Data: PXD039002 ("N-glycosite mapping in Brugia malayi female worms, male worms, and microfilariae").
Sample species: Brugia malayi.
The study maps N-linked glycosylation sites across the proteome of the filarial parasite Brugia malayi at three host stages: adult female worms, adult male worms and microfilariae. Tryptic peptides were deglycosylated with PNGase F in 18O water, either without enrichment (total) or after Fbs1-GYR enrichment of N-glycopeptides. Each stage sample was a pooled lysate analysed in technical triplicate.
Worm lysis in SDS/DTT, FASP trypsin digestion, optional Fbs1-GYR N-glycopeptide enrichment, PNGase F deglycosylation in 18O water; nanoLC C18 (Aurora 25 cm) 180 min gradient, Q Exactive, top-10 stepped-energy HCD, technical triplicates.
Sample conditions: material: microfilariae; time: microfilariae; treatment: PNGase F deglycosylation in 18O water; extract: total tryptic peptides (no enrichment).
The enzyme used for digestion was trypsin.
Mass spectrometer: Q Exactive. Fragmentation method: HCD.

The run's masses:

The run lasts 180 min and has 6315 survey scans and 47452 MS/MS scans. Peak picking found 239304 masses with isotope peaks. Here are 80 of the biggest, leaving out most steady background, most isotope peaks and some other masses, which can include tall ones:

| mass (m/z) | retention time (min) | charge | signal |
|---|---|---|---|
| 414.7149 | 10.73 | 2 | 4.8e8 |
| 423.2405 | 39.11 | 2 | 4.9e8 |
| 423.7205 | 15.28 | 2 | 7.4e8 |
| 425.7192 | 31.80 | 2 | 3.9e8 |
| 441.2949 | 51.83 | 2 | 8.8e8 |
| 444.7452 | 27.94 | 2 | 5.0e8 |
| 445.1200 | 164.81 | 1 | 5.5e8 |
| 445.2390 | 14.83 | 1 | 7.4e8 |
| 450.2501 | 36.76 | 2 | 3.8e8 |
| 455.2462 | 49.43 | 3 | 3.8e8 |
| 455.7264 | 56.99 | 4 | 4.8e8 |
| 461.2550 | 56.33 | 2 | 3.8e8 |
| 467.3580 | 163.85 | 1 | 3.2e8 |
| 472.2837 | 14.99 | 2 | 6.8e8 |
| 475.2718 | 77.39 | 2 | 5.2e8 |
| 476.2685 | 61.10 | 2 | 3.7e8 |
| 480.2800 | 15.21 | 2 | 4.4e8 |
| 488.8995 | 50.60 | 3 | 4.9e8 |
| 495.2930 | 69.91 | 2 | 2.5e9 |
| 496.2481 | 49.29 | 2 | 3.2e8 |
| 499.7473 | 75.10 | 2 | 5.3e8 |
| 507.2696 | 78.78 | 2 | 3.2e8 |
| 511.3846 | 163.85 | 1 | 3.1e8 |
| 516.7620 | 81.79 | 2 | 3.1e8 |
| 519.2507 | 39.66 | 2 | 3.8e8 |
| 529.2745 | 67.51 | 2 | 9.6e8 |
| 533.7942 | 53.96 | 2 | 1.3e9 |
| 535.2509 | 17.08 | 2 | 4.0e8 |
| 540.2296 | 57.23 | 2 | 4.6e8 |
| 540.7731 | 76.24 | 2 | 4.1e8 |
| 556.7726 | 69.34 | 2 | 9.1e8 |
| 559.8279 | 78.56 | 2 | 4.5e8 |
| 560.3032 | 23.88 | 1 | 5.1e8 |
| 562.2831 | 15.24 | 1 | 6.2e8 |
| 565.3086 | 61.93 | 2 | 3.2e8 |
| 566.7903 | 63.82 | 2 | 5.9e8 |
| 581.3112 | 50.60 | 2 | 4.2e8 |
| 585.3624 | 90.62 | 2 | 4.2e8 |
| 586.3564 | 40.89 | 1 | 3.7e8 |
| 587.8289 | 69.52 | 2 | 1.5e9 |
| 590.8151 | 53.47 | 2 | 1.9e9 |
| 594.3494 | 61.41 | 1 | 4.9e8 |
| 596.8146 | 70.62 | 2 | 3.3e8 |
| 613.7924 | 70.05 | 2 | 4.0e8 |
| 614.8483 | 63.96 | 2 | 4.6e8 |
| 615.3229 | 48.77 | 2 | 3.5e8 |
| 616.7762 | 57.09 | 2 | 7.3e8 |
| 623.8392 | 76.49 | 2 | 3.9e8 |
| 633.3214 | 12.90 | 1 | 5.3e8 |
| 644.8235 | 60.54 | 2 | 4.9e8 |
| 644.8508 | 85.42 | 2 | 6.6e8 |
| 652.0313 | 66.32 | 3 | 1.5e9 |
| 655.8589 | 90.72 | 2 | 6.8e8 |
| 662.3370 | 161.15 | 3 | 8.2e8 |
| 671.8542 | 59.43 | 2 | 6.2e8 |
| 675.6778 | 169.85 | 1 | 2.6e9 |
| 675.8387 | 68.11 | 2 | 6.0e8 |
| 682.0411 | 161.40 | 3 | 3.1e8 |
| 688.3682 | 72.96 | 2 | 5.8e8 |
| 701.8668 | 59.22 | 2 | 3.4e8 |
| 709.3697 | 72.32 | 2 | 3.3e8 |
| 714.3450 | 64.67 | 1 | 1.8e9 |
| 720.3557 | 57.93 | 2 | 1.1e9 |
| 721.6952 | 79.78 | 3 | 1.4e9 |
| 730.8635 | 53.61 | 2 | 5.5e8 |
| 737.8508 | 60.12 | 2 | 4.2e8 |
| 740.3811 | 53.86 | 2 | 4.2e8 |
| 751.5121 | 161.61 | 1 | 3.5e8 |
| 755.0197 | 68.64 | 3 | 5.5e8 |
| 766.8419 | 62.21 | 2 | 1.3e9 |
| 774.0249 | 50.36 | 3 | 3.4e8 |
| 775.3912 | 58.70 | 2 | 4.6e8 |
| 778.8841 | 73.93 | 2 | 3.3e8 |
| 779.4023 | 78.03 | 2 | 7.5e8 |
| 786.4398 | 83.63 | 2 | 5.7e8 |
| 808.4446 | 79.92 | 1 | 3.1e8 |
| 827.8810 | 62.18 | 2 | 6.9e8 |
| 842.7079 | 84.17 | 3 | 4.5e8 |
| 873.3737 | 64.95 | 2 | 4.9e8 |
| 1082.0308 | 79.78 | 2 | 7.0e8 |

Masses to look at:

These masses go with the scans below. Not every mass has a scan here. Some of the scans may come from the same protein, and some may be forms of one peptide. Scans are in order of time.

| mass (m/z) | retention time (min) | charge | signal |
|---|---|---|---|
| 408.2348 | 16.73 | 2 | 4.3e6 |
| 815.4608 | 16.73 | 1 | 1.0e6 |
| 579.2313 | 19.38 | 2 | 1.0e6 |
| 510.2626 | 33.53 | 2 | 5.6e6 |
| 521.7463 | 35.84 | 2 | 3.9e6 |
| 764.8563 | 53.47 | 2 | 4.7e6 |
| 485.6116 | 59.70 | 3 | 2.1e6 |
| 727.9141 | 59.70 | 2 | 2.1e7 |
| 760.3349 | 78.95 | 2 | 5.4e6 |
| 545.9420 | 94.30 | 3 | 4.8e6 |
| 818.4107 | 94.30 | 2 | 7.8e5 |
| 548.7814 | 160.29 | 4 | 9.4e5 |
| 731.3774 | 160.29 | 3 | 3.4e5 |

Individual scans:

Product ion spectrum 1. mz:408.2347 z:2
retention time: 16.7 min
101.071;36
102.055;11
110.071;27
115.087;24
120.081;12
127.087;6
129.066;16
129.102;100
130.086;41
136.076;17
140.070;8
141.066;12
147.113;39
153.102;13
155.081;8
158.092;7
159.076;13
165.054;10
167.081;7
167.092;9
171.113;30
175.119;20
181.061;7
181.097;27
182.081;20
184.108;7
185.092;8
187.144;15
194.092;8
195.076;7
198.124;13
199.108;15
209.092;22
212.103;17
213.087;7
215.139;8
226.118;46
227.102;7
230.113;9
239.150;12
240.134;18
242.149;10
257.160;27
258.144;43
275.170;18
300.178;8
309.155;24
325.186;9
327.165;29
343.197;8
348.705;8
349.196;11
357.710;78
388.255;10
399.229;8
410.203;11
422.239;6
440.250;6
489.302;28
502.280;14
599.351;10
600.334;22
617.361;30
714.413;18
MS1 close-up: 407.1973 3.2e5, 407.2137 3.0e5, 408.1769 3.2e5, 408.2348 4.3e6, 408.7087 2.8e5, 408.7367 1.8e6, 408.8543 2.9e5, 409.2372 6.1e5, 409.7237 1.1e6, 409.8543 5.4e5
Best match: TPQTIQK 99%
Annotation:
mz,ion
147.113,y1
275.170,y2
388.255,y3
489.302,y4
617.361,y5
714.413,y6
357.710,y6^2
199.108,b2
327.165,b3
129.102,y1-H2O
130.086,y1-NH3
257.160,y2-H2O
258.144,y2-NH3
599.351,y5-H2O
600.334,y5-NH3
300.178,y5-H2O^2
348.705,y6-H2O^2
349.196,y6-NH3^2
181.097,b2-H2O
309.155,b3-H2O
410.203,b4-H2O
171.113,a2
399.229,precursor-H2O^2
187.144,internal-TI-CO
198.124,internal-PQ-CO
212.103,internal-QT-H2O
215.139,internal-TI
226.118,internal-PQ
230.113,internal-QT
242.149,internal-IQ
325.186,internal-QTI-H2O
343.197,internal-QTI
440.250,internal-PQTI
101.071,Imm-Q

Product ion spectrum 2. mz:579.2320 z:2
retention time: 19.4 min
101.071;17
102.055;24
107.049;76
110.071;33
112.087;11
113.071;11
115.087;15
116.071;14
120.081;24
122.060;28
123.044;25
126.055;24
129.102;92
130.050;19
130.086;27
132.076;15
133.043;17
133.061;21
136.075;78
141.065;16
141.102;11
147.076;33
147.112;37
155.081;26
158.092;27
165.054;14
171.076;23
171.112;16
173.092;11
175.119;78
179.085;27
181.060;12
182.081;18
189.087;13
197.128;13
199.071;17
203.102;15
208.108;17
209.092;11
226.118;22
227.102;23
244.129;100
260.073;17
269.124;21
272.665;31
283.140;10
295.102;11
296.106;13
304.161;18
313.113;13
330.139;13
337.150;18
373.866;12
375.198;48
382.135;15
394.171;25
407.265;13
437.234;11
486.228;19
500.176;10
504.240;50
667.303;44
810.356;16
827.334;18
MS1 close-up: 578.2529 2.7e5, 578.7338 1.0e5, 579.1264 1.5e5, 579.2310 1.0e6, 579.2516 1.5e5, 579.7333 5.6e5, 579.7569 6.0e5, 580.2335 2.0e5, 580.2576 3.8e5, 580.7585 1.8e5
Best match: ESNC(+57.02)YEAER 99%
Annotation:
mz,ion
175.119,y1
304.161,y2
375.198,y3
504.240,y4
667.303,y5
827.334,y6
158.092,y1-NH3
486.228,y4-H2O
199.071,b2-H2O
313.113,b3-H2O
102.055,a1
189.087,a2
112.087,Imm-R-NH3
133.043,Imm-C(cam)
136.075,Imm-Y

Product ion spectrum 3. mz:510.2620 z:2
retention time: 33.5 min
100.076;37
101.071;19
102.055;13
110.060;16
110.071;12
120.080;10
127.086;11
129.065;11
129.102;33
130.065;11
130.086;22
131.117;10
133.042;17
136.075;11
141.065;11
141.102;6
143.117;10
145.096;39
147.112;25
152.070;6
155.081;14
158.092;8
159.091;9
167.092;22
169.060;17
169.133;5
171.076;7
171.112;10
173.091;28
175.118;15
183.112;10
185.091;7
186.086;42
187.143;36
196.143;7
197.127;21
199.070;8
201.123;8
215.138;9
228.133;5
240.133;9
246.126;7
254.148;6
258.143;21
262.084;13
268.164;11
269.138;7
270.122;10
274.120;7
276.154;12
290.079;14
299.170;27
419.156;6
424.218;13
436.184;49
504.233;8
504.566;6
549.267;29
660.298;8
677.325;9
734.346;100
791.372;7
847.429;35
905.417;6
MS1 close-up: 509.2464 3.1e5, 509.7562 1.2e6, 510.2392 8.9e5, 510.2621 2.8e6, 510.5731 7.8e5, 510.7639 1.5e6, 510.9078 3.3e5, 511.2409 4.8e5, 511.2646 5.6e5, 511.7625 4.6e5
Best match: ATIGQLC(+57.02)EK 99%
Annotation:
mz,ion
147.112,y1
276.154,y2
436.184,y3
549.267,y4
677.325,y5
734.346,y6
847.429,y7
424.218,y7^2
173.091,b2
129.102,y1-H2O
130.086,y1-NH3
258.143,y2-H2O
419.156,y3-NH3
660.298,y5-NH3
155.081,b2-H2O
268.164,b3-H2O
145.096,a2
143.117,internal-IG-CO
158.092,internal-GQ-CO
171.112,internal-IG
186.086,internal-GQ
187.143,internal-TI-CO
197.127,internal-TI-H2O
215.138,internal-TI
246.126,internal-LC(+57.02)-CO
262.084,internal-C(+57.02)E-CO
274.120,internal-LC(+57.02)
290.079,internal-C(+57.02)E
299.170,internal-IGQ
101.071,Imm-Q
102.055,Imm-E
133.042,Imm-C(cam)

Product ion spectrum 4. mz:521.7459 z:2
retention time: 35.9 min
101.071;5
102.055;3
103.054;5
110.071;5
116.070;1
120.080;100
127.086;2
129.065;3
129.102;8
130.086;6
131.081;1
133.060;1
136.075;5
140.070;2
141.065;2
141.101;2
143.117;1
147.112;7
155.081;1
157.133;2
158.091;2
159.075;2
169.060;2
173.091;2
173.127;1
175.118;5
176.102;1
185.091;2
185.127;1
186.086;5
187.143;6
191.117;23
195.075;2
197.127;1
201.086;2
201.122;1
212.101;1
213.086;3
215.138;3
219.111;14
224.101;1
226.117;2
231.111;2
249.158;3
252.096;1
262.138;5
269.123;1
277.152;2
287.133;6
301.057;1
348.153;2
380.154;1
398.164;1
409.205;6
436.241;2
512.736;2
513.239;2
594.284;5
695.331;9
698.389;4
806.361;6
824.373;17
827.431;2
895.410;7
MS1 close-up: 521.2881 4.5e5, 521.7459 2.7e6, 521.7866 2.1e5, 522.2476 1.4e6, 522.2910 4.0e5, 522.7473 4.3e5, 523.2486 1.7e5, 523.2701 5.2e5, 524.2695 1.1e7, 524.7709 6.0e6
Best match: FAETGQFDK 99%
Annotation:
mz,ion
147.112,y1
262.138,y2
409.205,y3
594.284,y5
695.331,y6
824.373,y7
895.410,y8
219.111,b2
348.153,b3
129.102,y1-H2O
130.086,y1-NH3
806.361,y7-H2O
191.117,a2
512.736,precursor-H2O^2
131.081,internal-TG-CO
141.065,internal-TG-H2O
158.091,internal-GQ-CO
159.075,internal-TG
173.091,internal-AE-CO
186.086,internal-GQ
201.086,internal-AE
269.123,internal-TGQ-H2O
287.133,internal-TGQ
101.071,Imm-Q
102.055,Imm-E
120.080,Imm-F
513.239,precursor-H2O^2 13C

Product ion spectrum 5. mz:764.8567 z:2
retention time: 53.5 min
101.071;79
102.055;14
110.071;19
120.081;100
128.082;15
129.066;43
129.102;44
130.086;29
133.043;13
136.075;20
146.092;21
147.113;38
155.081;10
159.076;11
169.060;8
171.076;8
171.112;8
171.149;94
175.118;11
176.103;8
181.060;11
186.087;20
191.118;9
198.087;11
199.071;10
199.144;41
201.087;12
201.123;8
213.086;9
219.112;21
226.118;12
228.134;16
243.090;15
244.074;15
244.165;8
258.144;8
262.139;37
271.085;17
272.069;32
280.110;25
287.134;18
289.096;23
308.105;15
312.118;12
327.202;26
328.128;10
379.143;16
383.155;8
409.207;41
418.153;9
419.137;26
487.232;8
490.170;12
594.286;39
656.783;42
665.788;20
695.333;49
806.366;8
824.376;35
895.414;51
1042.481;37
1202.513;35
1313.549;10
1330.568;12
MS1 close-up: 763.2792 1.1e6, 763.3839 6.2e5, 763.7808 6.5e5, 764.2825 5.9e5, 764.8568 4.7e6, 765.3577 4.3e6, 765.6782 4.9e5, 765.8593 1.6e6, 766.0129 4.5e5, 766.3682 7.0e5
Against scan 4, the neutral mass is about 486.22 Da heavier. Shared peaks include scan 4's y1, y2, y3, y5, y6, y7 and y8.
Best match: VVQC(+57.02)FAETGQFDK 99%
Annotation:
mz,ion
147.113,y1
262.139,y2
409.207,y3
594.286,y5
695.333,y6
824.376,y7
895.414,y8
1042.481,y9
1202.513,y10
1330.568,y11
665.788,y11^2
199.144,b2
327.202,b3
487.232,b4
129.102,y1-H2O
130.086,y1-NH3
806.366,y7-H2O
1313.549,y11-NH3
656.783,y11-H2O^2
171.149,a2
159.076,internal-TG
186.087,internal-GQ
191.118,internal-FA-CO
201.087,internal-AE
219.112,internal-FA
228.134,internal-VQ
280.110,internal-C(+57.02)F-CO
287.134,internal-TGQ
289.096,internal-QC(+57.02)
308.105,internal-C(+57.02)F
379.143,internal-C(+57.02)FA
101.071,Imm-Q
102.055,Imm-E
120.081,Imm-F
133.043,Imm-C(cam)

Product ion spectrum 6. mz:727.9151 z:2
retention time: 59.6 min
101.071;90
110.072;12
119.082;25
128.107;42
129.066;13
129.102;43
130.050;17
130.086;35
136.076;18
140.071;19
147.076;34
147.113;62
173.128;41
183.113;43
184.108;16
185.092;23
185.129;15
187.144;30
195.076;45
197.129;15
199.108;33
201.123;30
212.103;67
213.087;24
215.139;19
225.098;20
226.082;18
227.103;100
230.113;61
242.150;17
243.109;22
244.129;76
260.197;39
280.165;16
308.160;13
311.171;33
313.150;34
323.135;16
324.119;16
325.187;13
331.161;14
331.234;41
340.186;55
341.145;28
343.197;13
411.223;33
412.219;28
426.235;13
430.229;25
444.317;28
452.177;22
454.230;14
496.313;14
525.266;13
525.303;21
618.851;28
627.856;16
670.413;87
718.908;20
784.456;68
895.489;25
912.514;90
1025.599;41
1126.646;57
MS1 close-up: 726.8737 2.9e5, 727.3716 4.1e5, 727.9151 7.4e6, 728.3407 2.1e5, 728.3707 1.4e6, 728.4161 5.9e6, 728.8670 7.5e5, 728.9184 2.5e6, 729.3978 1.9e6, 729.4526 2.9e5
Best match: VTQTLQNPELALK 99%
Annotation:
mz,ion
147.113,y1
260.197,y2
331.234,y3
444.317,y4
670.413,y6
784.456,y7
912.514,y8
1025.599,y9
1126.646,y10
627.856,y11^2
201.123,b2
430.229,b4
129.102,y1-H2O
130.086,y1-NH3
895.489,y8-NH3
618.851,y11-H2O^2
183.113,b2-H2O
311.171,b3-H2O
412.219,b4-H2O
525.303,b5-H2O
173.128,a2
718.908,precursor-H2O^2
184.108,internal-NP-CO
185.129,internal-LA
187.144,internal-TL-CO
197.129,internal-TL-H2O
199.108,internal-PE-CO
212.103,internal-NP
215.139,internal-TL
227.103,internal-PE
230.113,internal-TQ
242.150,internal-LQ
243.109,internal-QN
313.150,internal-TQT-H2O
323.135,internal-NPE-H2O
325.187,internal-QTL-H2O
331.161,internal-TQT
340.186,internal-PEL
341.145,internal-NPE
343.197,internal-QTL
411.223,internal-PELA
454.230,internal-NPEL
101.071,Imm-Q

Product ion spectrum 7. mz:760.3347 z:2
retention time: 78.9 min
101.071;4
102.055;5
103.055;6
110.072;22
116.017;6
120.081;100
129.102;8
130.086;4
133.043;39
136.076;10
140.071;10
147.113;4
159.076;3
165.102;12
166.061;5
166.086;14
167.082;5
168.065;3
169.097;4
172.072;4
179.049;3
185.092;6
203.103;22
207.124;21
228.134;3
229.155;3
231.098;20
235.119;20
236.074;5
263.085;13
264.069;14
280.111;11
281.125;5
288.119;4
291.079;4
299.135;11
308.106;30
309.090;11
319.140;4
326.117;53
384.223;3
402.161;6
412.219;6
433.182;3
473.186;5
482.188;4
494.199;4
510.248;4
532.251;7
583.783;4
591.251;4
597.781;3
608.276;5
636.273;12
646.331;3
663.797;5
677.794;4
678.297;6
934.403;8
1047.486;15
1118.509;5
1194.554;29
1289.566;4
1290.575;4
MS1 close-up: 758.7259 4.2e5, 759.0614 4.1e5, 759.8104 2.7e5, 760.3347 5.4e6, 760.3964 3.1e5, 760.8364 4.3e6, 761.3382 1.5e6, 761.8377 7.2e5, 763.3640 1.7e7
Best match: TEGNPHPSNLFC(+57.02)F 99%
Annotation:
mz,ion
166.086,y1
326.117,y2
473.186,y3
1118.509,y9
1289.566,y11
231.098,b2
288.119,b3
402.161,b4
636.273,b6
934.403,b9
1047.486,b10
1194.554,b11
597.781,b11^2
677.794,b12^2
308.106,y2-H2O
482.188,b5-NH3
203.103,a2
608.276,a6
167.082,internal-PS-H2O
172.072,internal-GN
185.092,internal-PS
207.124,internal-PH-CO
228.134,internal-NL
235.119,internal-PH
281.125,internal-PSN-H2O
299.135,internal-PSN
412.219,internal-PSNL
646.331,internal-PHPSNL
102.055,Imm-E
110.072,Imm-H
120.081,Imm-F
133.043,Imm-C(cam)
678.297,b12^2 13C
1290.575,y11 13C

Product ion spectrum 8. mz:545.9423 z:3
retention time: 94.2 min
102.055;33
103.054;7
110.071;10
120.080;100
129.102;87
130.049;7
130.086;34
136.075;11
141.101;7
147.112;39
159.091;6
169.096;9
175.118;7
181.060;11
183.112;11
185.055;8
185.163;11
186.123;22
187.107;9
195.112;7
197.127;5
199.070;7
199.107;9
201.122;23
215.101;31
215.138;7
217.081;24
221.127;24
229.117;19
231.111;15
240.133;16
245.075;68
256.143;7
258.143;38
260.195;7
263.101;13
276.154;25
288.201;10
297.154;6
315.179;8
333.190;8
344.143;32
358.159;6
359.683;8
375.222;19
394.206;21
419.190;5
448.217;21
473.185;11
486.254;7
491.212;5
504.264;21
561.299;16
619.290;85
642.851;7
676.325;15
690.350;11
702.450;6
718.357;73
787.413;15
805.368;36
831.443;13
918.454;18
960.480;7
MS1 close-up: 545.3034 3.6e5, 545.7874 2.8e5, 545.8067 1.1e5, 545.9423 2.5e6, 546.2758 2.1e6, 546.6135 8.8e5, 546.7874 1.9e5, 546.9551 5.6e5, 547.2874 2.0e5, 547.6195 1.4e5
Best match: GKFDIDELVDEVEK 99%
Annotation:
mz,ion
147.112,y1
276.154,y2
375.222,y3
504.264,y4
619.290,y5
718.357,y6
359.683,y6^2
831.443,y7
960.480,y8
186.123,b2
333.190,b3
448.217,b4
561.299,b5
676.325,b6
805.368,b7
918.454,b8
129.102,y1-H2O
130.086,y1-NH3
258.143,y2-H2O
486.254,y4-H2O
169.096,b2-NH3
315.179,b3-H2O
187.107,internal-VD-CO
201.122,internal-DI-CO
215.101,internal-VD
217.081,internal-DE-CO
229.117,internal-DI
245.075,internal-DE
263.101,internal-FD
344.143,internal-DID
358.159,internal-IDE
473.185,internal-DIDE
491.212,internal-FDID
102.055,Imm-E
120.080,Imm-F

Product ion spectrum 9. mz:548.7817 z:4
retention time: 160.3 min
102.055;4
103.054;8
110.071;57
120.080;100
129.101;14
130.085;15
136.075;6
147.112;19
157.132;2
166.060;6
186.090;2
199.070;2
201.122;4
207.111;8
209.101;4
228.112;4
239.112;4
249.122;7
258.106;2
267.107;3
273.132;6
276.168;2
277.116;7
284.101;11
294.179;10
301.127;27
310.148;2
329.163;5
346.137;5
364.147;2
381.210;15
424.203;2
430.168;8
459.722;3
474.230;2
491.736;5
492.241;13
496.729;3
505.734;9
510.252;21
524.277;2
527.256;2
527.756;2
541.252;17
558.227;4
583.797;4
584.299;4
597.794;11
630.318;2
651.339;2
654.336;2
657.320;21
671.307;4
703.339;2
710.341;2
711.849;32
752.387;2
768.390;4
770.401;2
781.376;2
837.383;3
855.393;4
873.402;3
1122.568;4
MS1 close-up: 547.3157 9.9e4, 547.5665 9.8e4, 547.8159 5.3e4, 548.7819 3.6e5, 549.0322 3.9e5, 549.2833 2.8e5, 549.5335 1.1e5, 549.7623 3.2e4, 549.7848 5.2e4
Best match: YHEQLTTHALIDLFESFK 99%
Annotation:
mz,ion
147.112,y1
294.179,y2
381.210,y3
510.252,y4
657.320,y5
329.163,y5^2
770.401,y6
301.127,b2
430.168,b3
558.227,b4
671.307,b5
873.402,b7
505.734,b8^2
541.252,b9^2
597.794,b10^2
654.336,b11^2
711.849,b12^2
768.390,b13^2
129.101,y1-H2O
130.085,y1-NH3
276.168,y2-H2O
492.241,y4-H2O
752.387,y6-H2O
651.339,y11-H2O^2
855.393,b7-H2O
496.729,b8-H2O^2
703.339,b12-NH3^2
273.132,a2
209.101,internal-HA
239.112,internal-TH
249.122,internal-FE-CO
258.106,internal-EQ
267.107,internal-HE
277.116,internal-FE
310.148,internal-THA
346.137,internal-FES-H2O
364.147,internal-FES
102.055,Imm-E
110.071,Imm-H
120.080,Imm-F
136.075,Imm-Y

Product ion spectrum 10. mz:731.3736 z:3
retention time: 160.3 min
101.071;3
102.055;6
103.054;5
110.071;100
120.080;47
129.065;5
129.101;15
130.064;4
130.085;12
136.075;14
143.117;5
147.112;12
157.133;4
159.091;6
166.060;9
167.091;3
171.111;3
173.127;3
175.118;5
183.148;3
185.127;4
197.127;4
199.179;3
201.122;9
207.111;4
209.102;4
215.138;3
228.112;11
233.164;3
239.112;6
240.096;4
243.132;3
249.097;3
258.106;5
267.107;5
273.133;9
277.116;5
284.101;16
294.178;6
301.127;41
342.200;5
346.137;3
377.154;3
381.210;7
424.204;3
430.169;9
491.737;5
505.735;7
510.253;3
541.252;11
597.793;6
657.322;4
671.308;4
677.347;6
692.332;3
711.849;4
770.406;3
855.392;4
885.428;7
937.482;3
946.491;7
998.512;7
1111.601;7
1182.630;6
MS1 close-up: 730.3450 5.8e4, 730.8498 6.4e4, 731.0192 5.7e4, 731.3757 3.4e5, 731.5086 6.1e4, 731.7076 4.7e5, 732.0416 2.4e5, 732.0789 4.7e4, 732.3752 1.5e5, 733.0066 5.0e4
Same neutral mass as scan 9, in a different charge state and at about the same time. Shared peaks include that scan's b10^2, b12^2, y1, y2, y3, y4, y5 and y6.
Best match: YHEQLTTHALIDLFESFK 99%
Annotation:
mz,ion
147.112,y1
294.178,y2
381.210,y3
510.253,y4
657.322,y5
770.406,y6
885.428,y7
998.512,y8
1111.601,y9
1182.630,y10
946.491,y16^2
301.127,b2
430.169,b3
671.308,b5
505.735,b8^2
541.252,b9^2
597.793,b10^2
711.849,b12^2
129.101,y1-H2O
130.085,y1-NH3
937.482,y16-H2O^2
855.392,b7-H2O
273.133,a2
157.133,internal-AL-CO
185.127,internal-AL
197.127,internal-LT-H2O
209.102,internal-HA
215.138,internal-LT
239.112,internal-TH
240.096,internal-EQ-H2O
249.097,internal-HE-H2O
258.106,internal-EQ
267.107,internal-HE
277.116,internal-FE
342.200,internal-LID
101.071,Imm-Q
102.055,Imm-E
110.071,Imm-H
120.080,Imm-F
136.075,Imm-Y

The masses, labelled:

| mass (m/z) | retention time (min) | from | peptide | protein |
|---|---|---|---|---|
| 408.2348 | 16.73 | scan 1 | TPQTIQK | bma-chc-1 |
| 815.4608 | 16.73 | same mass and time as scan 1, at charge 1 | TPQTIQK | bma-chc-1 |
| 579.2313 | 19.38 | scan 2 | ESNC(+57.02)YEAER | bma-chc-1 |
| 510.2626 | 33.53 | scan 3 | ATIGQLC(+57.02)EK | bma-chc-1 |
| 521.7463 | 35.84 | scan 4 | FAETGQFDK | bma-chc-1 |
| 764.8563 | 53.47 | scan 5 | VVQC(+57.02)FAETGQFDK | bma-chc-1 |
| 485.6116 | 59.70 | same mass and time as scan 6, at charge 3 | VTQTLQNPELALK | bma-chc-1 |
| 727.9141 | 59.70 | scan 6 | VTQTLQNPELALK | bma-chc-1 |
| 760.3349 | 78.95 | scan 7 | TEGNPHPSNLFC(+57.02)F | bma-chc-1 |
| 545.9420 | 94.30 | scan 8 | GKFDIDELVDEVEK | bma-chc-1 |
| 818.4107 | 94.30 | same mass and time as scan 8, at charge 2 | GKFDIDELVDEVEK | bma-chc-1 |
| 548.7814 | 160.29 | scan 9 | YHEQLTTHALIDLFESFK | bma-chc-1 |
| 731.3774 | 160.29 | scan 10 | YHEQLTTHALIDLFESFK | bma-chc-1 |

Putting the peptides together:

- Scans 1, 2, 3, 4, 5, 6, 7, 8, 9 and 10: 9 peptides of Clathrin heavy chain (bma-chc-1, A0A0H5SLM6). These scans cover residues 206-218, 338-350, 394-400, 488-500, 613-621, 691-708, 752-760 and 840-853 of its 1694 residues.